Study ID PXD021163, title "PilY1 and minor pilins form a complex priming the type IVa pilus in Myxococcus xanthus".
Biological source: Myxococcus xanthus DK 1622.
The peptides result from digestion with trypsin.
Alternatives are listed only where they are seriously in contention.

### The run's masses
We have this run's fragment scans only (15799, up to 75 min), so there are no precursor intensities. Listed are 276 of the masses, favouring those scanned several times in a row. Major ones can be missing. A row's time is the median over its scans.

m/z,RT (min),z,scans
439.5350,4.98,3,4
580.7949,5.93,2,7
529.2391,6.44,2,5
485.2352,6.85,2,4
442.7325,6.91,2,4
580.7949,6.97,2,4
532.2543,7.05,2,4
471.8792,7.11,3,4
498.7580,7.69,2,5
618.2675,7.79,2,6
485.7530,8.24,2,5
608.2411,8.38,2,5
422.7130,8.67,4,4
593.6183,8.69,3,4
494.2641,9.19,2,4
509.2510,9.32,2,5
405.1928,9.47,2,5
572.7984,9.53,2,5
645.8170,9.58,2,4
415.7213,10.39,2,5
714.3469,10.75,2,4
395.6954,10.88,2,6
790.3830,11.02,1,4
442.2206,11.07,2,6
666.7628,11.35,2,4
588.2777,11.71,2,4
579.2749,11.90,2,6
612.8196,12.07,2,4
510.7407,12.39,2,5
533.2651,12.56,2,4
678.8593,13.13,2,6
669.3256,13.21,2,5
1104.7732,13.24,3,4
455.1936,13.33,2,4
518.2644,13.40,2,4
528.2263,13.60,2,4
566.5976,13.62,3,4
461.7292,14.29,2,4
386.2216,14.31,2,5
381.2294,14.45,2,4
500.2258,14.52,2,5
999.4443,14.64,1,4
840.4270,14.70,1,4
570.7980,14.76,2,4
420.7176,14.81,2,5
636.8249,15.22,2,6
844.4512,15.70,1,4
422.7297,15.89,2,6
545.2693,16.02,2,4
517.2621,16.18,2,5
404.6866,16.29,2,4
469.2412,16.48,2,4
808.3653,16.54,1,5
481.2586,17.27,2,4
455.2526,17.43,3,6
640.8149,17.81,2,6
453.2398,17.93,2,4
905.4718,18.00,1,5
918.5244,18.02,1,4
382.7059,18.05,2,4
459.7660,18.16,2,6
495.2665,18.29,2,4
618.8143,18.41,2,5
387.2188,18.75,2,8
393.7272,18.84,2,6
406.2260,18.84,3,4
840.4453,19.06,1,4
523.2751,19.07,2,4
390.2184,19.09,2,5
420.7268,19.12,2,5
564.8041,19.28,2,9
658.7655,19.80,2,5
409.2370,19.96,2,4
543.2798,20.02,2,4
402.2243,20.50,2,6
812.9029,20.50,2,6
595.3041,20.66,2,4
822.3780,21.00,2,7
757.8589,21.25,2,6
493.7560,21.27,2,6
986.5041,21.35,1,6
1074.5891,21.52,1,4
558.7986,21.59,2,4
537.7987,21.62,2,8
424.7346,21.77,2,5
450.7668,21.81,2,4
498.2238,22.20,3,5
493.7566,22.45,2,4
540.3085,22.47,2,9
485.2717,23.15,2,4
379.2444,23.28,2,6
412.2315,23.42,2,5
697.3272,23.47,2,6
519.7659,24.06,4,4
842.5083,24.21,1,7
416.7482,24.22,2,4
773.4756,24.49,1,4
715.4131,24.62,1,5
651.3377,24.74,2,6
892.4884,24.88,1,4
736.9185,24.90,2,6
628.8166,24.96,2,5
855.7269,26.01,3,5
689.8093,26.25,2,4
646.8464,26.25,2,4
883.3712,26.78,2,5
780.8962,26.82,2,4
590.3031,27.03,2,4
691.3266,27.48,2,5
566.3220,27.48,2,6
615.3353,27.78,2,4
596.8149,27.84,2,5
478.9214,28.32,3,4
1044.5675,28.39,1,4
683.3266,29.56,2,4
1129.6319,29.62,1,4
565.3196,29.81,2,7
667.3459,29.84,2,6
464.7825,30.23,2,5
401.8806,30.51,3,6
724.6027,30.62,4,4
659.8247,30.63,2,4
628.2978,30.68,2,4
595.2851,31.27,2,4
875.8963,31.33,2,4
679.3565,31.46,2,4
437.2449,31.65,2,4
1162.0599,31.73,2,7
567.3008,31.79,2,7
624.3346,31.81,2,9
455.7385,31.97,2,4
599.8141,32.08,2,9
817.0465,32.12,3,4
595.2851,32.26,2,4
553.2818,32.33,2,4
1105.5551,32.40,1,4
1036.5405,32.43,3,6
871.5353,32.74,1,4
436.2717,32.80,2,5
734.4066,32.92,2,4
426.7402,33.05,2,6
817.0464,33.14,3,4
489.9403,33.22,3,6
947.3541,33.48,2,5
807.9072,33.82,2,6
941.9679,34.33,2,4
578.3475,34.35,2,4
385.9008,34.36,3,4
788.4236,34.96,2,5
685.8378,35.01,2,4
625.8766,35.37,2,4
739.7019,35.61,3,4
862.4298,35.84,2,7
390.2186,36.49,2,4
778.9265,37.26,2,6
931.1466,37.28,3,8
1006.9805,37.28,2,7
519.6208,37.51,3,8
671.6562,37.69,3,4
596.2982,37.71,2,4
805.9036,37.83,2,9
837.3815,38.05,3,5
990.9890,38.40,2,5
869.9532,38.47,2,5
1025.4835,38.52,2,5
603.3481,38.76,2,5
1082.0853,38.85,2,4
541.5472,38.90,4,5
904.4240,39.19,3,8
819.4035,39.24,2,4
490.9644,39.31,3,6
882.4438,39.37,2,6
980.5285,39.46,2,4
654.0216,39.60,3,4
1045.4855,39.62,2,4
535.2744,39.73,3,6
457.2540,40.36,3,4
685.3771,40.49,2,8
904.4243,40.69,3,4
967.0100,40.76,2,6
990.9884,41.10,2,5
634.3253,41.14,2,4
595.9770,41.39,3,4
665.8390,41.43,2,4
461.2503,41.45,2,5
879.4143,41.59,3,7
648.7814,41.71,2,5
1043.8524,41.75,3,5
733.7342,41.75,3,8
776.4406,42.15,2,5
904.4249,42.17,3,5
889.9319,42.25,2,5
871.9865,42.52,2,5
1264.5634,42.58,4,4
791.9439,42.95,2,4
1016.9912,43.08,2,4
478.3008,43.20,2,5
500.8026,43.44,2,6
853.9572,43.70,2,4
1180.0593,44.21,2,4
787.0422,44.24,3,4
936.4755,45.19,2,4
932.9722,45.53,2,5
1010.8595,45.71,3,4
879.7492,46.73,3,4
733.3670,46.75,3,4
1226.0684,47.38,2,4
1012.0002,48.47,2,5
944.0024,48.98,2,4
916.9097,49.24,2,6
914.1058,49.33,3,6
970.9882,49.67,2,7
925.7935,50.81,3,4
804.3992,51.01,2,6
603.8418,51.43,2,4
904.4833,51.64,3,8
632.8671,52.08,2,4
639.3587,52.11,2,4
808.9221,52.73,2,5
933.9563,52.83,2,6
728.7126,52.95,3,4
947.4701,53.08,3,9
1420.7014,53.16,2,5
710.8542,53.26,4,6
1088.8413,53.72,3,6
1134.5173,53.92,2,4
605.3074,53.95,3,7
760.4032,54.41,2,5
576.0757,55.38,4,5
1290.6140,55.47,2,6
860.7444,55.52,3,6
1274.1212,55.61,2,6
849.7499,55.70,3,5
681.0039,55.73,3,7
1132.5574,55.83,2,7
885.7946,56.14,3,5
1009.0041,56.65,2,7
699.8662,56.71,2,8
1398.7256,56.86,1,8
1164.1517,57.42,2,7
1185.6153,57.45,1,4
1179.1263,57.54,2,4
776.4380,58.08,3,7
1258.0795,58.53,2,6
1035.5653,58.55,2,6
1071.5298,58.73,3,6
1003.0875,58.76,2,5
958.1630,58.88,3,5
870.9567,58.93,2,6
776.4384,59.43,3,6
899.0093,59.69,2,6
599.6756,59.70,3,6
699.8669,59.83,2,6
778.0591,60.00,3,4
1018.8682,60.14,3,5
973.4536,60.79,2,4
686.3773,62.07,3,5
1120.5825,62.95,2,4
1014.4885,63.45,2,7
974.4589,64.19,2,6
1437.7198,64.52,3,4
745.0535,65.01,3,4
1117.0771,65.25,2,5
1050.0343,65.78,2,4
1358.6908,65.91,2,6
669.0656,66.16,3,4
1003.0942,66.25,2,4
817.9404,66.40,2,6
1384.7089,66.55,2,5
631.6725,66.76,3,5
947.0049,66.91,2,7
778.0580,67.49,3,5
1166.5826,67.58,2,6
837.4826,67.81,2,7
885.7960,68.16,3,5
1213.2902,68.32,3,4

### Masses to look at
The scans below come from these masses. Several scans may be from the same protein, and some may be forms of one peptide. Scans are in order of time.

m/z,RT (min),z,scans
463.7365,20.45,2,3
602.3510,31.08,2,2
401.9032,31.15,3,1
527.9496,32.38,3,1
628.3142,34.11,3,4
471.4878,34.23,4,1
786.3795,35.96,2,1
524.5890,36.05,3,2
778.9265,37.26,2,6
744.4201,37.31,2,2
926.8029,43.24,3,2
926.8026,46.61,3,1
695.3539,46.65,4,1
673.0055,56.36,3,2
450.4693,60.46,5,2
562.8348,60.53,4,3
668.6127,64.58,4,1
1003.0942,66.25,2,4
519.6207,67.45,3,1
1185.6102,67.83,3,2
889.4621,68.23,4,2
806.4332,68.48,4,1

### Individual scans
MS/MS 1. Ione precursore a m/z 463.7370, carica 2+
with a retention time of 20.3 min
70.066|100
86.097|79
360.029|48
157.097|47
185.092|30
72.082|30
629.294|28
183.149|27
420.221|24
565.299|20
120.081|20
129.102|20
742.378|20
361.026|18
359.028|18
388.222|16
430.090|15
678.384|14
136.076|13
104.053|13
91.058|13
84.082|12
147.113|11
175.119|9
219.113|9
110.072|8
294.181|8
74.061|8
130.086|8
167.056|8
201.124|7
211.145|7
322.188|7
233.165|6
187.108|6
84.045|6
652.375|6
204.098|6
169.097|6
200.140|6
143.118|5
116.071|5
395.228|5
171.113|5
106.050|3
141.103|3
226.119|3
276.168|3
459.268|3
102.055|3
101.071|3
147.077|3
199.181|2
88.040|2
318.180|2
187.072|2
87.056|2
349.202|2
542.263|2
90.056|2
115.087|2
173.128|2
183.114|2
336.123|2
Fragment annotation: y1 at 147.113; y2 at 294.181; y3 at 395.228; y4 at 542.263; y5 at 629.294; y6 at 742.378; y7++ at 420.221; b2 at 185.092; y1-H2O at 129.102; y1-NH3 at 130.086; y2-H2O at 276.168; y5-CH4SO at 565.299; y6-CH4SO at 678.384; y7-CH4SO++ at 388.222; a2 at 157.097; internal IS-CO at 173.128; internal IS-H2O at 183.114; internal PI-CO at 183.149; internal IS at 201.124; internal PI at 211.145; internal SM(ox)T at 336.123; immonium P at 70.066; immonium T at 74.061; immonium K-NH3 at 84.082; immonium L/I at 86.097; immonium M at 104.053; immonium F at 120.081
Call: SPISM(ox)TFK
ID confidence: 99%
Lower-ranked matches: nothing close
From: Outer membrane protein P1 (MXAN_7040, Q1CWS0)

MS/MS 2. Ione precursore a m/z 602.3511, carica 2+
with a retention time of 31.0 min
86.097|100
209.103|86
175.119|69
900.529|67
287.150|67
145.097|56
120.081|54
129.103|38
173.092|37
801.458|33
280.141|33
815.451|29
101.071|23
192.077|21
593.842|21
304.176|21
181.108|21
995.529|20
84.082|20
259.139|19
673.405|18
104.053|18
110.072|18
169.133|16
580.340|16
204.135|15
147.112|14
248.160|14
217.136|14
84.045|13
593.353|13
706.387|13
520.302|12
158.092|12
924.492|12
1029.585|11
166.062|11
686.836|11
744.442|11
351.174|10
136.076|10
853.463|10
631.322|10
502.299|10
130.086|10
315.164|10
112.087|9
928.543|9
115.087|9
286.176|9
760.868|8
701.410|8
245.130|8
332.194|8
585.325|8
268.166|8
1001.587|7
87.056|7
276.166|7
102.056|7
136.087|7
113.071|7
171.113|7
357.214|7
Fragment annotation: y1 at 175.119; y2 at 276.166; y6 at 673.405; y7 at 744.442; y8 at 801.458; y9 at 900.529; b2 at 304.176; b7 at 701.410; b8 at 815.451; b9 at 928.543; b10 at 1029.585; y1-NH3 at 158.092; y2-NH3 at 259.139; y10-NH3++ at 520.302; b2-NH3 at 287.150; a10 at 1001.587; p-H2O++ at 593.353; p-NH3++ at 593.842; internal GL at 171.113; immonium L/I at 86.097; immonium N at 87.056; immonium R-NH3 at 112.087; immonium F at 120.081
Call: FRVGAGLNITR
ID confidence: 99%
Lower-ranked matches: nothing close
From: Outer membrane protein P1 (MXAN_7040, Q1CWS0)
Another precursor seems to contribute: AHAAFGFGLQGK, charge 2, m/z 602.32; its peaks: y1 at 147.112; y2 at 204.135; b2 at 209.103; b3 at 280.141; y3 at 332.194; y5 at 502.299; y7 at 706.387; y8 at 853.463; y9 at 924.492; y10 at 995.529

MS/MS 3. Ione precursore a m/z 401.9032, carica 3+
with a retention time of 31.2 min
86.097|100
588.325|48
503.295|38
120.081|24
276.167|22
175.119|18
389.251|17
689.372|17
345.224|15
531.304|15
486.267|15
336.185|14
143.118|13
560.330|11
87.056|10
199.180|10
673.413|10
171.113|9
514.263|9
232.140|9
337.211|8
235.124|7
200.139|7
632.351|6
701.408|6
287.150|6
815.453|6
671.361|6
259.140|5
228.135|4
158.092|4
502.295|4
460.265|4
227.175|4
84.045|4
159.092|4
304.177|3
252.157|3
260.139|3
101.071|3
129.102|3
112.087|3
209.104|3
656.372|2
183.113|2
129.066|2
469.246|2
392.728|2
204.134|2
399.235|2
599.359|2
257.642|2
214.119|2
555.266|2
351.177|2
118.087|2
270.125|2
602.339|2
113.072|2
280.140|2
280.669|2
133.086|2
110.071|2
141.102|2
The same neutral mass as scan 2, at another charge and at about the same time. The peaks in common include that scan's b2, b7, b8, y1 and y2.
Fragment annotation: y1 at 175.119; y2 at 276.167; y3 at 389.251; y4 at 503.295; b2 at 304.177; b4 at 460.265; b5 at 531.304; b6 at 588.325; b7 at 701.408; b8 at 815.453; y1-NH3 at 158.092; y2-NH3 at 259.140; y4-NH3 at 486.267; y6-NH3 at 656.372; b2-NH3 at 287.150; b5-NH3++ at 257.642; a6 at 560.330; a7 at 673.413; internal GA-CO at 101.071; internal GA at 129.066; internal GL-CO at 143.118; internal GL at 171.113; internal LN-CO at 200.139; internal LN at 228.135; immonium L/I at 86.097; immonium N at 87.056; immonium R-NH3 at 112.087; immonium F at 120.081
Call: FRVGAGLNITR
ID confidence: 99%
Lower-ranked matches: nothing close
From: Outer membrane protein P1 (MXAN_7040, Q1CWS0)
Another precursor seems to contribute: AHAAFGFGLQGK, charge 3, m/z 401.88; its peaks: y2 at 204.134; b2 at 209.104; b3 at 280.140; b4 at 351.177; y5 at 502.295; b6 at 555.266

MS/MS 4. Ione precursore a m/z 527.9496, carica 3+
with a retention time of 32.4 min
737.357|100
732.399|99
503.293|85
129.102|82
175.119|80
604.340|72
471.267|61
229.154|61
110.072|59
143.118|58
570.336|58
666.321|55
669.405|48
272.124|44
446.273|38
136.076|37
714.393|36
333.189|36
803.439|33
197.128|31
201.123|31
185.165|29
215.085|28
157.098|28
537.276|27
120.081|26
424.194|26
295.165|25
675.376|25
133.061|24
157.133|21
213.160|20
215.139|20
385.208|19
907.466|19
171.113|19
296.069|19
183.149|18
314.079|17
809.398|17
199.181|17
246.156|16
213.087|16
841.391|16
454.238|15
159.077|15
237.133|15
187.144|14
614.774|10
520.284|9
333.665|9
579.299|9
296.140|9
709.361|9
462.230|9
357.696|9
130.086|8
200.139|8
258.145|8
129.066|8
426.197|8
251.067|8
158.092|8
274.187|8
Fragment annotation: y1 at 175.119; y2 at 246.156; y3 at 333.189; y4 at 446.273; y5 at 503.293; y6 at 604.340; y7 at 675.376; y8 at 732.399; b2 at 159.077; b3 at 296.140; b5 at 424.194; b6 at 537.276; b7 at 666.321; b7++ at 333.665; b8 at 737.357; b10 at 907.466; b10++ at 454.238; y1-NH3 at 158.092; y8-H2O at 714.393; y8-H2O++ at 357.696; a8 at 709.361; internal GA at 129.066; internal LG-CO at 143.118; internal LG at 171.113; internal LS at 201.123; internal GLS at 258.145; internal ALEA at 385.208; immonium H at 110.072
Call: ASHGALEALGATGLSAR
ID confidence: 99%
Lower-ranked matches: nothing close
From: Lipoprotein (MXAN_7179, Q1CWD1)

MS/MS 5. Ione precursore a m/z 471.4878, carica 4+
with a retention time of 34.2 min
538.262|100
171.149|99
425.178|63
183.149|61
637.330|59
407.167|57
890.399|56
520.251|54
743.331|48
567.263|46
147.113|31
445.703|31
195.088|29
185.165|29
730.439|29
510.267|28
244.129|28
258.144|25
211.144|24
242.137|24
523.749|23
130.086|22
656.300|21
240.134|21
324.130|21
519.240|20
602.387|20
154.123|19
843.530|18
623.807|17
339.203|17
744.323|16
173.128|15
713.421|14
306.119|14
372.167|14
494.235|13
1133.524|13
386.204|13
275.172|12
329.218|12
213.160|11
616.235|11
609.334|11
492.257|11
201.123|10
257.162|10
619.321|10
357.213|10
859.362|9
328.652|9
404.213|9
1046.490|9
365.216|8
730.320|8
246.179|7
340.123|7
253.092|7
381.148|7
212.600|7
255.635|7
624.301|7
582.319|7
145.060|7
Fragment annotation: y1 at 147.113; y2 at 275.172; y3 at 404.213; y4 at 519.240; y5 at 656.300; y5++ at 328.652; y6 at 743.331; y6++ at 372.167; y7 at 890.399; y7++ at 445.703; y9 at 1046.490; y9++ at 523.749; y10 at 1133.524; y10++ at 567.263; y11++ at 623.807; b2 at 195.088; b3 at 324.130; b4 at 425.178; b5 at 538.262; b6 at 637.330; y1-NH3 at 130.086; y2-H2O at 257.162; y2-NH3 at 258.144; y3-H2O at 386.204; b3-H2O at 306.119; b4-H2O at 407.167; b5-H2O at 520.251; b6-H2O at 619.321; a5 at 510.267; a6 at 609.334; internal SG at 145.060; internal LS-CO at 173.128; internal IV-CO at 185.165; internal LS at 201.123; internal IV at 213.160; internal SGV at 244.129; internal HD at 253.092; internal SHD at 340.123; internal VLSG at 357.213
Call: HGETIVLSGVFSHDEQK
ID confidence: 99%
Lower-ranked matches: nothing close
From: Protein transporter, outer bacterial membrane secretin (Secretin) family (MXAN_3106, Q1D7R4)

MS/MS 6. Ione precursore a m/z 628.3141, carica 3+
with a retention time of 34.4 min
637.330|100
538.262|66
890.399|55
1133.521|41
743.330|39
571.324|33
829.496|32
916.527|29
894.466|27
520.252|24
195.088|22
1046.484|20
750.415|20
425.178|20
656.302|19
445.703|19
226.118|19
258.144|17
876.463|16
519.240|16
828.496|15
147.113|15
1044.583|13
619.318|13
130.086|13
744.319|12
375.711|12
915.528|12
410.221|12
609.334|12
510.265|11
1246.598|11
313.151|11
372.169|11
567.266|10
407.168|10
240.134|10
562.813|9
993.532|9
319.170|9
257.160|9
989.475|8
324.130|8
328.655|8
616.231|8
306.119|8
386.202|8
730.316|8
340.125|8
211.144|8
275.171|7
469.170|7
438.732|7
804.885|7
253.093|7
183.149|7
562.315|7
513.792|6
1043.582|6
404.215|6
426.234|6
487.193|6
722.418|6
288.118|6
Same neutral mass as scan 5, at another charge and at about the same time. Recurring here: that scan's y5++, y6, y6++, y7, y7++, y9, y10 and y10++.
Fragment annotation: y1 at 147.113; y2 at 275.171; y3 at 404.215; y4 at 519.240; y5 at 656.302; y5++ at 328.655; y6 at 743.330; y6++ at 372.169; y7 at 890.399; y7++ at 445.703; y8 at 989.475; y9 at 1046.484; y10 at 1133.521; y10++ at 567.266; y11 at 1246.598; b2 at 195.088; b3 at 324.130; b4 at 425.178; b5 at 538.262; b6 at 637.330; b6++ at 319.170; b7 at 750.415; b7++ at 375.711; b9 at 894.466; b10 at 993.532; b15++ at 804.885; y1-NH3 at 130.086; y2-H2O at 257.160; y2-NH3 at 258.144; y3-H2O at 386.202; b3-H2O at 306.119; b4-H2O at 407.168; b5-H2O at 520.252; b6-H2O at 619.318; b8-H2O++ at 410.221; b9-H2O at 876.463; b9-H2O++ at 438.732; a5 at 510.265; a6 at 609.334; a7 at 722.418; internal HD at 253.093; internal GET at 288.118; internal SHD at 340.125; internal SHDE at 469.170; internal FSHD at 487.193
Call: HGETIVLSGVFSHDEQK
ID confidence: 99%
Lower-ranked matches: nothing close
From: Protein transporter, outer bacterial membrane secretin (Secretin) family (MXAN_3106, Q1D7R4)
Another precursor seems to contribute: LPQSPTALGLTR, charge 2, m/z 627.36; its peaks: b2 at 211.144; b4 at 426.234; y8 at 828.496; y9 at 915.528; y10 at 1043.582

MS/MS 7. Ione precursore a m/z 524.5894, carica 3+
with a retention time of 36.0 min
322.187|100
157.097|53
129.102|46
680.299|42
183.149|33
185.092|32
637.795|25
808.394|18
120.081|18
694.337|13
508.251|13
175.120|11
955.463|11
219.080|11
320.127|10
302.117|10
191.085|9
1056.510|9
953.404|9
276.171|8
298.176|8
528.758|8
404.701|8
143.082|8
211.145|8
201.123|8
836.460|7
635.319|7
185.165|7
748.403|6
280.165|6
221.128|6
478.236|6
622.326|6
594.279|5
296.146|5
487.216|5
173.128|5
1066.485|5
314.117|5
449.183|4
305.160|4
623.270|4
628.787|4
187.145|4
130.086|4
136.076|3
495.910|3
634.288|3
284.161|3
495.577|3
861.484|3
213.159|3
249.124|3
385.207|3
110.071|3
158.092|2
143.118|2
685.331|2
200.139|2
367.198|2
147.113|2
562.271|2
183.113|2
Fragment annotation: y1 at 175.120; y2 at 322.187; y4 at 508.251; y6 at 680.299; y7 at 808.394; y7++ at 404.701; y8 at 955.463; y8++ at 478.236; y9 at 1056.510; y9++ at 528.758; y10++ at 594.279; y11++ at 637.795; y12++ at 694.337; y13+++ at 495.577; b2 at 185.092; b3 at 298.176; b4 at 385.207; y1-NH3 at 158.092; y2-NH3 at 305.160; y11-H2O++ at 628.787; y12-H2O++ at 685.331; b3-H2O at 280.165; b4-H2O at 367.198; a2 at 157.097; internal IS-CO at 173.128; internal IS-H2O at 183.113; internal PI-CO at 183.149; internal SM-CO at 191.085; internal IS at 201.123; internal PI at 211.145; internal SM at 219.080; internal TF-CO at 221.128; internal TF at 249.124; internal FK at 276.171; internal SMT-H2O at 302.117; internal SMT at 320.127; immonium F at 120.081; y13+++ isotope at 495.910
Call: SPISMTFKGDADFR
ID confidence: 99%
Lower-ranked matches: nothing close
From: Outer membrane protein P1 (MXAN_7040, Q1CWS0)

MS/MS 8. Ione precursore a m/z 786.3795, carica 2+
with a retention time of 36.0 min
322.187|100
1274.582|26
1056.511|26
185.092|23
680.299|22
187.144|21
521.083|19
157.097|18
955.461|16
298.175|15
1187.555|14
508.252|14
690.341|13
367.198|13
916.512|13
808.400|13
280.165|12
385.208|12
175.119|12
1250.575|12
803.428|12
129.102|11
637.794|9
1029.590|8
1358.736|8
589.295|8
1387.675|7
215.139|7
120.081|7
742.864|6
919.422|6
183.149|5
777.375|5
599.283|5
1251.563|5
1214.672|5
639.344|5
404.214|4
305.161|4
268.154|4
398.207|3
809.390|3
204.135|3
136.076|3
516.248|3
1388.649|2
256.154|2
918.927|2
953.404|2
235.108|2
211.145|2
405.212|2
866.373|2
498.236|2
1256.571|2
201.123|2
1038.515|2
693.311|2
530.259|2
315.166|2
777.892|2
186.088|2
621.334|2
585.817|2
Same neutral mass as scan 7, at another charge and at about the same time. Shared peaks include that scan's y1, y2, y4, y6, y7, y8, y9 and y11++.
Fragment annotation: y1 at 175.119; y2 at 322.187; y4 at 508.252; y6 at 680.299; y7 at 808.400; y8 at 955.461; y9 at 1056.511; y10 at 1187.555; y11 at 1274.582; y11++ at 637.794; y12 at 1387.675; y13++ at 742.864; b2 at 185.092; b3 at 298.175; b4 at 385.208; b5 at 516.248; b12 at 1250.575; y2-NH3 at 305.161; y11-H2O at 1256.571; b3-H2O at 280.165; b4-H2O at 367.198; b5-H2O at 498.236; b6-H2O at 599.283; a2 at 157.097; p-H2O++ at 777.375; internal PI-CO at 183.149; internal IS at 201.123; internal PI at 211.145; immonium F at 120.081
Call: SPISMTFKGDADFR
ID confidence: 99%
Lower-ranked matches: nothing close
From: Outer membrane protein P1 (MXAN_7040, Q1CWS0)
Another precursor seems to contribute: TLGSGQLLITGQAEGK, charge 2, m/z 786.93; its peaks: y2 at 204.135; b2 at 215.139; y4 at 404.214; y6 at 589.295; y7 at 690.341; y8 at 803.428; y9 at 916.512; y10 at 1029.590; y12 at 1214.672; y14 at 1358.736

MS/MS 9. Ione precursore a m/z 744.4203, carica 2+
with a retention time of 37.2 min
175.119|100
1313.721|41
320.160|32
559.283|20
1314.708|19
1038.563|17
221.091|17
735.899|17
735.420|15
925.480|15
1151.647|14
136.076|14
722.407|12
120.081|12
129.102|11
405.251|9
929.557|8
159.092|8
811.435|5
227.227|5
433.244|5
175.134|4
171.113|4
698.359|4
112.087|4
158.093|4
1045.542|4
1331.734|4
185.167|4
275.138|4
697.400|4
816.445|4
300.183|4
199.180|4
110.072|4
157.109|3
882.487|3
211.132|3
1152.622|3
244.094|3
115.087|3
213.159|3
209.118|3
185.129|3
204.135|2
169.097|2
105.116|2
Fragment annotation: y1 at 175.119; y5 at 559.283; b2 at 221.091; b3 at 320.160; b4 at 433.244; b8 at 929.557; b12 at 1313.721; y1-H2O at 157.109; y1-NH3 at 158.093; y6-NH3 at 698.359; y7-NH3 at 811.435; y8-NH3 at 925.480; y9-NH3 at 1038.563; y10-NH3 at 1151.647; a4 at 405.251; p-H2O++ at 735.420; p-NH3++ at 735.899; internal VI-CO at 185.167; internal VI at 213.159; immonium R-NH3 at 112.087; immonium Y at 136.076
Call: YGVILNLRPTADR
ID confidence: 90%
Lower-ranked matches: nothing close
From: Protein transporter, outer bacterial membrane secretin (Secretin) family (MXAN_3106, Q1D7R4)

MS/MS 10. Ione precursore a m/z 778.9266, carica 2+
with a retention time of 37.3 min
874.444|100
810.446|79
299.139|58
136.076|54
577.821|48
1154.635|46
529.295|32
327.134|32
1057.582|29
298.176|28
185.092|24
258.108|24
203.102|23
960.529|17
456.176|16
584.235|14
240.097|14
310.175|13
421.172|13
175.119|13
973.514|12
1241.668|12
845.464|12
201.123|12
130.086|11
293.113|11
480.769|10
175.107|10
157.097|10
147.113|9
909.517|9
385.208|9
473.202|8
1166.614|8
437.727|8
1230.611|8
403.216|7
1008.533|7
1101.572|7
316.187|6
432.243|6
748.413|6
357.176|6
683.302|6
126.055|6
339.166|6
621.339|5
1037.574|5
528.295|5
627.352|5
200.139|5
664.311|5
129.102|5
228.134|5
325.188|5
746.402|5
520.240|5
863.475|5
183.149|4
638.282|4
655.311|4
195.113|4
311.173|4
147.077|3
Fragment annotation: y1 at 147.113; y2 at 310.175; y5 at 627.352; y7 at 863.475; y7++ at 432.243; y8 at 960.529; y8++ at 480.769; y9 at 1057.582; y9++ at 529.295; y10 at 1154.635; y10++ at 577.821; y11 at 1241.668; y11++ at 621.339; b2 at 203.102; b3 at 316.187; b4 at 403.216; y1-H2O at 129.102; y1-NH3 at 130.086; b2-H2O at 185.092; b3-H2O at 298.176; b4-H2O at 385.208; a2 at 175.107; internal PP at 195.113; internal LS at 201.123; internal PPPHV at 528.295; immonium Y at 136.076
Call: TTLSPPPHVFAVYK
ID confidence: 99%
Lower-ranked matches: nothing close
From: Outer membrane protein P1 (MXAN_7040, Q1CWS0)
Another precursor seems to contribute: YYEQVPLNLM(ox)DR, charge 2, m/z 778.87; its peaks: y1 at 175.119; b2 at 327.134; b3 at 456.176; b4 at 584.235; y5 at 664.311; b5 at 683.302; y7 at 874.444; y8 at 973.514; y9 at 1101.572; y10 at 1230.611

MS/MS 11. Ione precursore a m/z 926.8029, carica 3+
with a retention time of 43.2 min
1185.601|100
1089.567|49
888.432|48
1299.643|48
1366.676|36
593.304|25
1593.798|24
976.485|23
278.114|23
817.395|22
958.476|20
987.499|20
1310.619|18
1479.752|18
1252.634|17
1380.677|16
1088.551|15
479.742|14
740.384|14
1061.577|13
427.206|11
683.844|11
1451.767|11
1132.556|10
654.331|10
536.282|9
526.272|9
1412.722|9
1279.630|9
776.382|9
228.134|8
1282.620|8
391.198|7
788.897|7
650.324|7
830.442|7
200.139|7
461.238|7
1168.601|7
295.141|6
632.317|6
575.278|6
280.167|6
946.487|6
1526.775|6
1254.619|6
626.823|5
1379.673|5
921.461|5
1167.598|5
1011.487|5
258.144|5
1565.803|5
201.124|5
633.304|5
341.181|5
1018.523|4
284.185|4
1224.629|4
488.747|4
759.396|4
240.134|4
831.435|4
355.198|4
Fragment annotation: y3 at 427.206; y4 at 526.272; y5 at 654.331; y6 at 817.395; y7 at 888.432; y8 at 987.499; y9 at 1088.551; y10 at 1185.601; y10++ at 593.304; y11 at 1299.643; y11++ at 650.324; y12 at 1412.722; y13 at 1526.775; b5 at 632.317; b9 at 976.485; b9++ at 488.747; b10 at 1089.567; b11 at 1252.634; b11++ at 626.823; b12 at 1366.676; b12++ at 683.844; b13 at 1479.752; b13++ at 740.384; b14 at 1593.798; y10-H2O at 1167.598; y11-NH3 at 1282.620; b9-H2O at 958.476; b9-H2O++ at 479.742; b10-H2O++ at 536.282; b14-NH3++ at 788.897; a10 at 1061.577; a11 at 1224.629; a13 at 1451.767; a14 at 1565.803; internal NI-CO at 200.139; internal LS at 201.124; internal NI at 228.134; internal SGL-H2O at 240.134; internal SGL at 258.144; internal YN at 278.114; internal IYN at 391.198; y10-H2O isotope at 1168.601
Call: FRAQESGLSIYNINPTVAYQVHDR
ID confidence: 99%
Lower-ranked matches: nothing close
From: Outer membrane protein P1 (MXAN_7040, Q1CWS0)

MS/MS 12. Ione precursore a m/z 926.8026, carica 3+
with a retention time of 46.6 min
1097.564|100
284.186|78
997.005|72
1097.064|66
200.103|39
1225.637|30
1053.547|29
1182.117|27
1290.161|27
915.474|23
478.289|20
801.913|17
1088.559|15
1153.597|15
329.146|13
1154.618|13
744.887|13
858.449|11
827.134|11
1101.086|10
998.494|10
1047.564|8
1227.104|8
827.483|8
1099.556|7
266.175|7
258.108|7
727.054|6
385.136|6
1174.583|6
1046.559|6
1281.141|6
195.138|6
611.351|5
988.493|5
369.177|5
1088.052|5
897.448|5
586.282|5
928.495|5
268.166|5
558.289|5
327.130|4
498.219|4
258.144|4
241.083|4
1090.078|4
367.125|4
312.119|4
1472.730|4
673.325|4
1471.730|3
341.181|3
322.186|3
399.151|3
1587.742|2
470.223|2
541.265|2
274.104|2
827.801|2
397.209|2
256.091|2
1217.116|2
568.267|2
Fragment annotation: y2 at 322.186; y3 at 478.289; y12++ at 744.887; y13++ at 801.913; y14++ at 858.449; y15++ at 915.474; y16++ at 997.005; y17++ at 1053.547; y18++ at 1097.064; y19++ at 1153.597; y20++ at 1182.117; y21++ at 1225.637; y22++ at 1290.161; b2 at 200.103; b3 at 329.146; b6 at 586.282; b7 at 673.325; y9-NH3 at 1174.583; y16-NH3++ at 988.493; y18-H2O++ at 1088.052; y18-NH3++ at 1088.559; y21-NH3++ at 1217.116; y22-H2O++ at 1281.141; b3-NH3 at 312.119; b4-NH3 at 399.151; b6-H2O at 568.267; a6 at 558.289; internal ESG-H2O at 256.091; internal QE at 258.108; internal SGL at 258.144; internal ESG at 274.104; y18++ isotope at 1097.564
Call: AQESGLSIYNINPTVAYQVHDRFR
ID confidence: 99%
Lower-ranked matches: nothing close
From: Outer membrane protein P1 (MXAN_7040, Q1CWS0)

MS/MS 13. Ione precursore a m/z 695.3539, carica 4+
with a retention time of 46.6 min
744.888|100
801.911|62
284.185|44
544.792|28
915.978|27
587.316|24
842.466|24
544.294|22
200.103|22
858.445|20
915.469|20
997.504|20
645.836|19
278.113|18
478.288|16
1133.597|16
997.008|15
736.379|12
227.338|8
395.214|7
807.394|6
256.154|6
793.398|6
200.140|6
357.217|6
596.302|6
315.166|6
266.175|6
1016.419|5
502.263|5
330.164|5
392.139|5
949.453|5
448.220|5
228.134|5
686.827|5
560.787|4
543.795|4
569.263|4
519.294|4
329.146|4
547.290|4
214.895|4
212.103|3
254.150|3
The same neutral mass as scan 12, in a different charge state and at about the same time. Recurring here: scan 12's b2, b3, y3, y12++, y13++, y14++, y15++ and y16++.
Fragment annotation: y3 at 478.288; y8++ at 560.787; y9++ at 596.302; y10++ at 645.836; y12++ at 744.888; y13++ at 801.911; y14++ at 858.445; y15++ at 915.469; y16++ at 997.008; b2 at 200.103; b3 at 329.146; b9 at 949.453; y12-NH3++ at 736.379; y13-NH3++ at 793.398; b6-NH3 at 569.263; internal NI-CO at 200.140; internal NP at 212.103; internal NI at 228.134; internal YN at 278.113; y15++ isotope at 915.978; y16++ isotope at 997.504
Call: AQESGLSIYNINPTVAYQVHDRFR
ID confidence: 90%
Lower-ranked matches: nothing close
From: Outer membrane protein P1 (MXAN_7040, Q1CWS0)

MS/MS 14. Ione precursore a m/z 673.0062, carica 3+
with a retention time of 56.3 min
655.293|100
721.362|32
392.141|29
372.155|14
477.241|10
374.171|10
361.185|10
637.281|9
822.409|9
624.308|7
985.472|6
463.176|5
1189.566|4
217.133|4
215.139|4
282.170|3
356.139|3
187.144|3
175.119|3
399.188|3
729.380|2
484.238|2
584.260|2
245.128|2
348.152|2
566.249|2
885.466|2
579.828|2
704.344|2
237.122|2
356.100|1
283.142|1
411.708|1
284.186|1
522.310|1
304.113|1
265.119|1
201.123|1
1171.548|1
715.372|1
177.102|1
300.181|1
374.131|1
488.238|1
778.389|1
Fragment annotation: y1 at 175.119; y5 at 477.241; y6 at 624.308; y7 at 721.362; y7++ at 361.185; y8 at 822.409; y8++ at 411.708; y9 at 985.472; y11 at 1189.566; b2 at 215.139; b8 at 729.380; b10 at 885.466; y9-H2O++ at 484.238; y11-H2O at 1171.548; b4-H2O at 399.188; a2 at 187.144; internal TDS at 304.113
Call: ITDSLAAGVGFYTPFGASSR
ID confidence: 50%
Lower-ranked matches: LTDSLAAGVGFYTPFGASSR, 50%
From: Outer membrane protein P1 (MXAN_7040, Q1CWS0)

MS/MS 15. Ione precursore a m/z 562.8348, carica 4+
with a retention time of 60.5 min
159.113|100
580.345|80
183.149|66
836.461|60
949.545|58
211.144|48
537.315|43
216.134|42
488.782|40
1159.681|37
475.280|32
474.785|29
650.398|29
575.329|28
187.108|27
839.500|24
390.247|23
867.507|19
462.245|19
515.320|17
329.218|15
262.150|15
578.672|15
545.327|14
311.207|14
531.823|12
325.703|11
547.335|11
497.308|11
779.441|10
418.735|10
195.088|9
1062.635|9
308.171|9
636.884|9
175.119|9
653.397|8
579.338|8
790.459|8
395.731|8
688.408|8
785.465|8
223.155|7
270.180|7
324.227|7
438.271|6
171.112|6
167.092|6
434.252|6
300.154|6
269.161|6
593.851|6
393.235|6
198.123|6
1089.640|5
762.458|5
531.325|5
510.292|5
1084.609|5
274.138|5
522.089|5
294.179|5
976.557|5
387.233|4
Fragment annotation: y1 at 175.119; y2 at 262.150; y3 at 390.247; y4 at 537.315; y4++ at 269.161; y5 at 650.398; y5++ at 325.703; y6 at 779.441; y7 at 836.461; y7++ at 418.735; y8 at 949.545; y8++ at 475.280; y9 at 1062.635; y9++ at 531.823; y10 at 1159.681; y10++ at 580.345; y10+++ at 387.233; y11++ at 636.884; y16++ at 867.507; y16+++ at 578.672; b2 at 187.108; b3 at 274.138; b5 at 515.320; b9 at 839.500; b10 at 976.557; b10++ at 488.782; b11 at 1089.640; b11++ at 545.327; b12++ at 593.851; b5-H2O at 497.308; a2 at 159.113; internal GH-CO at 167.092; internal GL at 171.112; internal LP-CO at 183.149; internal GH at 195.088; internal SK-H2O at 198.123; internal LP at 211.144; internal SK at 216.134; internal IGE at 300.154; internal LGH at 308.171; internal SKL-H2O at 311.207; internal IPI at 324.227; internal SKL at 329.218; internal PGLGH at 462.245; internal PIIGE at 510.292; internal PGLGHI at 575.329
Call: SVSKLPGLGHIPIIGELFKSR
ID confidence: 99%
Lower-ranked matches: nothing close
From: Protein transporter, outer bacterial membrane secretin (Secretin) family (MXAN_3106, Q1D7R4)

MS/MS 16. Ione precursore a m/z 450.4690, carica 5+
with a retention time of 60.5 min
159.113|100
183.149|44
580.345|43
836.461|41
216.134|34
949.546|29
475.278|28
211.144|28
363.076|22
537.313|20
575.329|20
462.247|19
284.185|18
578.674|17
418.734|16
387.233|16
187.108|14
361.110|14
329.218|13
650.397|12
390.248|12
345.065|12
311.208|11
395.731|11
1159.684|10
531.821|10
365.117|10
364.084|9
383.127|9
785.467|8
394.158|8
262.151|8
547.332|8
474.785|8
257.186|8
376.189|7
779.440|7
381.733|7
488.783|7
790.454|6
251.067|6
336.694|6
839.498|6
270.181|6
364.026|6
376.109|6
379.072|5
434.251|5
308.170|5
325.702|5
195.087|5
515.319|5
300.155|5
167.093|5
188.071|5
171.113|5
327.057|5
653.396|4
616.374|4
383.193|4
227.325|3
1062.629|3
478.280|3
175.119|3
Same neutral mass as scan 15, in a different charge state and at about the same time. The peaks in common include that scan's y8, y8++, y9, y9++, y10, y10++, y10+++ and y16+++.
Fragment annotation: y1 at 175.119; y2 at 262.151; y3 at 390.248; y4 at 537.313; y5 at 650.397; y5++ at 325.702; y6 at 779.440; y7 at 836.461; y7++ at 418.734; y8 at 949.546; y8++ at 475.278; y9 at 1062.629; y9++ at 531.821; y10 at 1159.684; y10++ at 580.345; y10+++ at 387.233; y16+++ at 578.674; y17+++ at 616.374; b2 at 187.108; b5 at 515.319; b9 at 839.498; b10++ at 488.783; a2 at 159.113; internal GH-CO at 167.093; internal GL at 171.113; internal LP-CO at 183.149; internal GH at 195.087; internal LP at 211.144; internal SK at 216.134; internal IGE at 300.155; internal LGH at 308.170; internal SKL-H2O at 311.208; internal SKL at 329.218; internal PGLGH at 462.247; internal PGLGHI at 575.329
Call: SVSKLPGLGHIPIIGELFKSR
ID confidence: 99%
Lower-ranked matches: nothing close
From: Protein transporter, outer bacterial membrane secretin (Secretin) family (MXAN_3106, Q1D7R4)

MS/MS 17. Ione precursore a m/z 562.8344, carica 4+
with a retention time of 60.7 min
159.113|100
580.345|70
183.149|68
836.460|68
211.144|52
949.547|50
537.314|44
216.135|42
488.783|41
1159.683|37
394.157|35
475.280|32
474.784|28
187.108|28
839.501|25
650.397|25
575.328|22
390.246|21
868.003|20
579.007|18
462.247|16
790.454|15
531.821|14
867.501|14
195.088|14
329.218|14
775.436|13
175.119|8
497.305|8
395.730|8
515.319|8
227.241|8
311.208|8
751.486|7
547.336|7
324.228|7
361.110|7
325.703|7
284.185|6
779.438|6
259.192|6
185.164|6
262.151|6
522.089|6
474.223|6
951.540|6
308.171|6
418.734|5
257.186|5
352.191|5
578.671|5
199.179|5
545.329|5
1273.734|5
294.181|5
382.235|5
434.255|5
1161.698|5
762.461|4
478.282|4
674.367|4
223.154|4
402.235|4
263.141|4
The same neutral mass as scan 16, in a different charge state and at about the same time. Shared peaks include scan 16's y7, y7++, y8, y8++, y9++, y10, y10++ and y16+++.
Fragment annotation: y1 at 175.119; y2 at 262.151; y3 at 390.246; y4 at 537.314; y5 at 650.397; y5++ at 325.703; y6 at 779.438; y7 at 836.460; y7++ at 418.734; y8 at 949.547; y8++ at 475.280; y9++ at 531.821; y10 at 1159.683; y10++ at 580.345; y16++ at 867.501; y16+++ at 578.671; b2 at 187.108; b4 at 402.235; b5 at 515.319; b9 at 839.501; b10++ at 488.783; b11++ at 545.329; b5-H2O at 497.305; a2 at 159.113; internal LP-CO at 183.149; internal GH at 195.088; internal LP at 211.144; internal SK at 216.135; internal LGH at 308.171; internal SKL-H2O at 311.208; internal IPI at 324.228; internal SKL at 329.218; internal PGLGH at 462.247; internal PGLGHI at 575.328; y16++ isotope at 868.003
Call: SVSKLPGLGHIPIIGELFKSR
ID confidence: 99%
Lower-ranked matches: nothing close
From: Protein transporter, outer bacterial membrane secretin (Secretin) family (MXAN_3106, Q1D7R4)

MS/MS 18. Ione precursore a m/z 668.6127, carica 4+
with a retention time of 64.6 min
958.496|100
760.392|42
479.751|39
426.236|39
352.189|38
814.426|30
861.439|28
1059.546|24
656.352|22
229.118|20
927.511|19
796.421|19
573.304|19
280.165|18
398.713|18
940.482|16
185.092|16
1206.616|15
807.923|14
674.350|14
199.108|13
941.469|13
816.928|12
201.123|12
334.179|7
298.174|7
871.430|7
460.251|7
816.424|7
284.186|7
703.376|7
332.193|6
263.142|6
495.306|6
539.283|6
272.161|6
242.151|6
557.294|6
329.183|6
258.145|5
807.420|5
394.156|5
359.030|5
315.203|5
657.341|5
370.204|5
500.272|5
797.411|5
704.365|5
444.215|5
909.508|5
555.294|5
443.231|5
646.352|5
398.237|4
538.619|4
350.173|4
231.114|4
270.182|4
Fragment annotation: y3 at 332.193; y4 at 460.251; y5++ at 280.165; y6 at 646.352; y7 at 703.376; y7++ at 352.189; y8 at 760.392; y9 at 861.439; y10 at 958.496; y10++ at 479.751; y11 at 1059.546; y12 at 1206.616; y16++ at 816.424; b2 at 229.118; b5 at 500.272; b6 at 557.294; b7 at 656.352; b9 at 814.426; b10 at 927.511; y2-NH3 at 258.145; y4-NH3 at 443.231; y10-H2O at 940.482; y10-NH3 at 941.469; y16-H2O++ at 807.420; y16-NH3++ at 807.923; b6-H2O at 539.283; b9-H2O at 796.421; b10-H2O at 909.508; a2 at 201.123; internal PS at 185.092; internal TP at 199.108; internal LQ at 242.151; internal VTA at 272.161; internal LPS at 298.174; internal SLQ at 329.183; internal PSLQ at 426.236; internal PSLQF at 573.304; internal PSLQFT at 674.350; y16++ isotope at 816.928
Call: LDVTAGVTGILPSLQFTPTGGSVQGQK
ID confidence: 99%
Lower-ranked matches: nothing close
From: Outer membrane protein P1 (MXAN_7040, Q1CWS0)

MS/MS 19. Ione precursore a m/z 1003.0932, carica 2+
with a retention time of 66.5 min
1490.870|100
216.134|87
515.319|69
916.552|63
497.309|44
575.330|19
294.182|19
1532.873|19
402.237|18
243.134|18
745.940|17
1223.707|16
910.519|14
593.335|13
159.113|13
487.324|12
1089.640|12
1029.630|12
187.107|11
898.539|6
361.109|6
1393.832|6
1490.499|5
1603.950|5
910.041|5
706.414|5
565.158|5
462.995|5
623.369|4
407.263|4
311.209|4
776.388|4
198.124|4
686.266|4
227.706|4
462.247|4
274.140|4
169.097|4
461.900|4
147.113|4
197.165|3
Compared with scan 17, the neutral mass is about 243.14 Da lighter. The peaks in common include scan 17's b2, b4 and b5. Shifted by that mass: scan 17's y3 to 147.113 (y1 here), y4 to 294.182 (y2 here), y5 to 407.263 (y3 here), y7 to 593.335 (y5 here), y8 to 706.414 (y6 here).
Fragment annotation: y1 at 147.113; y2 at 294.182; y3 at 407.263; y5 at 593.335; y6 at 706.414; y8 at 916.552; y9 at 1029.630; y11 at 1223.707; y13 at 1393.832; y14 at 1490.870; y14++ at 745.940; y15 at 1603.950; y17++ at 910.041; b2 at 187.107; b3 at 274.140; b4 at 402.237; b5 at 515.319; b11 at 1089.640; y5-H2O at 575.330; y8-H2O at 898.539; b2-H2O at 169.097; b5-H2O at 497.309; a2 at 159.113; a5 at 487.324; internal SK-H2O at 198.124; internal SK at 216.134; internal EL at 243.134; internal PGLGH at 462.247
Call: SVSKLPGLGHIPIIGELFK
ID confidence: 99%
Lower-ranked matches: nothing close
From: Protein transporter, outer bacterial membrane secretin (Secretin) family (MXAN_3106, Q1D7R4)

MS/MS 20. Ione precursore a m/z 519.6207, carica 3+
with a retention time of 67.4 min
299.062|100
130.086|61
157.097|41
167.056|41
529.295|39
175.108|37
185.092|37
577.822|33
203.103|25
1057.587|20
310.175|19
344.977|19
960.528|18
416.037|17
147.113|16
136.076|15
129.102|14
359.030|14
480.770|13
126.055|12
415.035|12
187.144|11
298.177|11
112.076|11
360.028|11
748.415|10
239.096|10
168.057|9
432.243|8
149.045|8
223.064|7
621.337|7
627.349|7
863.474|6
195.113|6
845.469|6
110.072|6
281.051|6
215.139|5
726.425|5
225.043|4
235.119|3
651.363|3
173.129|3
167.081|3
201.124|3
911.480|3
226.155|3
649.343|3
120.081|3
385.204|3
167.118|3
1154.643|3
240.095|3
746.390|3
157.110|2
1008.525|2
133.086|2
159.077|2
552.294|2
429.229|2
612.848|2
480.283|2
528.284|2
The same neutral mass as scan 10, in a different charge state, but 30 min later. Recurring here: that scan's y7++, y8, y8++, y9, y9++, y10, y10++ and y11++.
Fragment annotation: y1 at 147.113; y2 at 310.175; y4 at 480.283; y5 at 627.349; y6 at 726.425; y7 at 863.474; y7++ at 432.243; y8 at 960.528; y8++ at 480.770; y9 at 1057.587; y9++ at 529.295; y10 at 1154.643; y10++ at 577.822; y11++ at 621.337; b2 at 203.103; y1-H2O at 129.102; y1-NH3 at 130.086; b2-H2O at 185.092; b3-H2O at 298.177; b4-H2O at 385.204; a2 at 175.108; internal PP-CO at 167.118; internal LS-CO at 173.129; internal TL-CO at 187.144; internal PP at 195.113; internal LS at 201.124; internal TL at 215.139; internal PH at 235.119; internal PHVFA at 552.294; internal PPHVFA at 649.343; internal PHVFAV at 651.363; immonium H at 110.072; immonium F at 120.081; immonium Y at 136.076
Call: TTLSPPPHVFAVYK
ID confidence: 99%
Lower-ranked matches: nothing close
From: Outer membrane protein P1 (MXAN_7040, Q1CWS0)

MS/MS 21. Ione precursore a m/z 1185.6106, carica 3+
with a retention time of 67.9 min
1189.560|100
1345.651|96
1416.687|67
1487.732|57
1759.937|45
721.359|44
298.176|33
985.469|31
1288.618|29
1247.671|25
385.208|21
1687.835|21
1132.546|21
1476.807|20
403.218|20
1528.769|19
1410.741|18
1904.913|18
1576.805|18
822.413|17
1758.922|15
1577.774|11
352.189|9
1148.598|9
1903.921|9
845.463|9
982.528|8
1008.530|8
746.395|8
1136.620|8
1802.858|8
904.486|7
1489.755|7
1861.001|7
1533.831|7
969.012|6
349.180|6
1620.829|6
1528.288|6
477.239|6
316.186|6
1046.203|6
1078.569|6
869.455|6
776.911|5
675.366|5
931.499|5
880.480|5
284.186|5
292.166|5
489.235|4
Fragment annotation: y3 at 349.180; y5 at 477.239; y7 at 721.359; y8 at 822.413; y9 at 985.469; y10 at 1132.546; y11 at 1189.560; y12 at 1288.618; y13 at 1345.651; y14 at 1416.687; y15 at 1487.732; y17 at 1687.835; y18 at 1802.858; y19 at 1903.921; y29++ at 1528.288; y30++ at 1576.805; b3 at 316.186; b4 at 403.218; b11 at 1148.598; b12 at 1247.671; b13 at 1410.741; b3-H2O at 298.176; b4-H2O at 385.208; b18-H2O++ at 969.012; internal YK at 292.166; y19 isotope at 1904.913
Call: TTLSPPPHVFAVYKITDSLAAGVGFYTPFGASSR
ID confidence: 50%
Lower-ranked matches: TTLSPPPHVFAVYKLTDSLAAGVGFYTPFGASSR, 50%
From: Outer membrane protein P1 (MXAN_7040, Q1CWS0)

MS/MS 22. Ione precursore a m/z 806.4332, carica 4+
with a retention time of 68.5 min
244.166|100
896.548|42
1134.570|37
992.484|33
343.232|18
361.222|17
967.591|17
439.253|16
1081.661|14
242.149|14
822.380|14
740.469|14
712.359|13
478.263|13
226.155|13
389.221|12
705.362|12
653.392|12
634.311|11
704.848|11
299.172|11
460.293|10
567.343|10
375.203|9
Fragment annotation: y2 at 244.166; y3 at 343.232; y7 at 740.469; y9 at 896.548; y10 at 967.591; b3 at 242.149; b4 at 389.221; y2-H2O at 226.155; a4 at 361.222; internal VQA at 299.172; internal GLGF at 375.203
Call: ALGFVTSEGQVHLGGAGWGLGFNAGVQAVVVPK
ID confidence: 60%
Lower-ranked matches: nothing close
From: Outer membrane protein P1 (MXAN_7040, Q1CWS0), if the peptide is right

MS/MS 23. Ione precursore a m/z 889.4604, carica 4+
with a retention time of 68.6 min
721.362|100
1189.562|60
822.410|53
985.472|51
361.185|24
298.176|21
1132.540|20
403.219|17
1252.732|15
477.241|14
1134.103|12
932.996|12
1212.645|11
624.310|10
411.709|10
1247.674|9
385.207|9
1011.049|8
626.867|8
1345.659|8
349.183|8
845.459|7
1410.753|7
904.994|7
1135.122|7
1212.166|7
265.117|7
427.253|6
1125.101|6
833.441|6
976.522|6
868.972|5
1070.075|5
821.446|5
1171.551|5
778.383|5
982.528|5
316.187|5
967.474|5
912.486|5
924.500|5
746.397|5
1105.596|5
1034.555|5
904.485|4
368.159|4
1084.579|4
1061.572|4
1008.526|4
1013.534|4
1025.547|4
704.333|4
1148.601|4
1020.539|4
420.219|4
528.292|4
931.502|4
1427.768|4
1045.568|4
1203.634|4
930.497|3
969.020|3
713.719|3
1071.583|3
Fragment annotation: y3 at 349.183; y4 at 420.219; y5 at 477.241; y6 at 624.310; y7 at 721.362; y7++ at 361.185; y8 at 822.410; y8++ at 411.709; y9 at 985.472; y10 at 1132.540; y11 at 1189.562; y13 at 1345.659; b3 at 316.187; b4 at 403.219; b9 at 930.497; b11 at 1148.601; b12 at 1247.674; b19++ at 1034.555; b20++ at 1070.075; b20+++ at 713.719; b21++ at 1105.596; b22++ at 1134.103; y7-NH3 at 704.333; y11-H2O at 1171.551; b3-H2O at 298.176; b4-H2O at 385.207; b9-H2O at 912.486; b18-H2O++ at 969.020; b19-H2O++ at 1025.547; b20-NH3++ at 1061.572; b22-H2O++ at 1125.101; b24-NH3++ at 1203.634; internal YT at 265.117; internal GFY at 368.159; internal PPPHV at 528.292; b9 isotope at 931.502
Call: TTLSPPPHVFAVYKITDSLAAGVGFYTPFGASSR
ID confidence: 50%
Lower-ranked matches: TTLSPPPHVFAVYKLTDSLAAGVGFYTPFGASSR, 50%
From: Outer membrane protein P1 (MXAN_7040, Q1CWS0)

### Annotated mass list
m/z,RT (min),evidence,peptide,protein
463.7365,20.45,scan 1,SPISM(ox)TFK,Outer membrane protein P1 (Q1CWS0)
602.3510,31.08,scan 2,FRVGAGLNITR,Outer membrane protein P1 (Q1CWS0)
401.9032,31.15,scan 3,FRVGAGLNITR,Outer membrane protein P1 (Q1CWS0)
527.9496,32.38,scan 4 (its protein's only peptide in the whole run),ASHGALEALGATGLSAR,Lipoprotein (Q1CWD1) (rests on one peptide)
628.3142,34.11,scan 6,HGETIVLSGVFSHDEQK,"Protein transporter, outer bacterial membrane secretin (Secretin) family (Q1D7R4)"
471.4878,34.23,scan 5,HGETIVLSGVFSHDEQK,"Protein transporter, outer bacterial membrane secretin (Secretin) family (Q1D7R4)"
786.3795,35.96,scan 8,SPISMTFKGDADFR,Outer membrane protein P1 (Q1CWS0)
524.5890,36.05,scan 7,SPISMTFKGDADFR,Outer membrane protein P1 (Q1CWS0)
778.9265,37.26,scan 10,TTLSPPPHVFAVYK,Outer membrane protein P1 (Q1CWS0)
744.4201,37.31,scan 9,YGVILNLRPTADR,"Protein transporter, outer bacterial membrane secretin (Secretin) family (Q1D7R4)"
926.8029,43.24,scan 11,FRAQESGLSIYNINPTVAYQVHDR,Outer membrane protein P1 (Q1CWS0)
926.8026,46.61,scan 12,AQESGLSIYNINPTVAYQVHDRFR,Outer membrane protein P1 (Q1CWS0)
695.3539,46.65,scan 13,AQESGLSIYNINPTVAYQVHDRFR,Outer membrane protein P1 (Q1CWS0)
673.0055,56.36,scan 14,ITDSLAAGVGFYTPFGASSR (I or L uncertain),Outer membrane protein P1 (Q1CWS0)
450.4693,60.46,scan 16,SVSKLPGLGHIPIIGELFKSR,"Protein transporter, outer bacterial membrane secretin (Secretin) family (Q1D7R4)"
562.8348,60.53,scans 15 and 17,SVSKLPGLGHIPIIGELFKSR,"Protein transporter, outer bacterial membrane secretin (Secretin) family (Q1D7R4)"
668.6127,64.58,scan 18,LDVTAGVTGILPSLQFTPTGGSVQGQK,Outer membrane protein P1 (Q1CWS0)
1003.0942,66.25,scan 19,SVSKLPGLGHIPIIGELFK,"Protein transporter, outer bacterial membrane secretin (Secretin) family (Q1D7R4)"
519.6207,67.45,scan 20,TTLSPPPHVFAVYK,Outer membrane protein P1 (Q1CWS0)
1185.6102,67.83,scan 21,TTLSPPPHVFAVYKITDSLAAGVGFYTPFGASSR (I or L uncertain),Outer membrane protein P1 (Q1CWS0)
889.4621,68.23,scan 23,TTLSPPPHVFAVYKITDSLAAGVGFYTPFGASSR (I or L uncertain),Outer membrane protein P1 (Q1CWS0)
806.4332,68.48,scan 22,ALGFVTSEGQVHLGGAGWGLGFNAGVQAVVVPK (uncertain),"Outer membrane protein P1 (Q1CWS0), if the peptide is right"

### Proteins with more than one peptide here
- Scans 1, 2, 3, 7, 8, 10, 11, 12, 13, 14, 18, 20, 21 and 23: 9 peptides of Outer membrane protein P1 (MXAN_7040, Q1CWS0). These scans cover residues 60-120, 129-163 and 213-226 of its 397 residues. Scan 22 may belong here too.
- Scans 5, 6, 9, 15, 16, 17 and 19: 4 peptides of Protein transporter, outer bacterial membrane secretin (Secretin) family (MXAN_3106, Q1D7R4). These scans cover residues 339-351 and 396-433 of its 482 residues.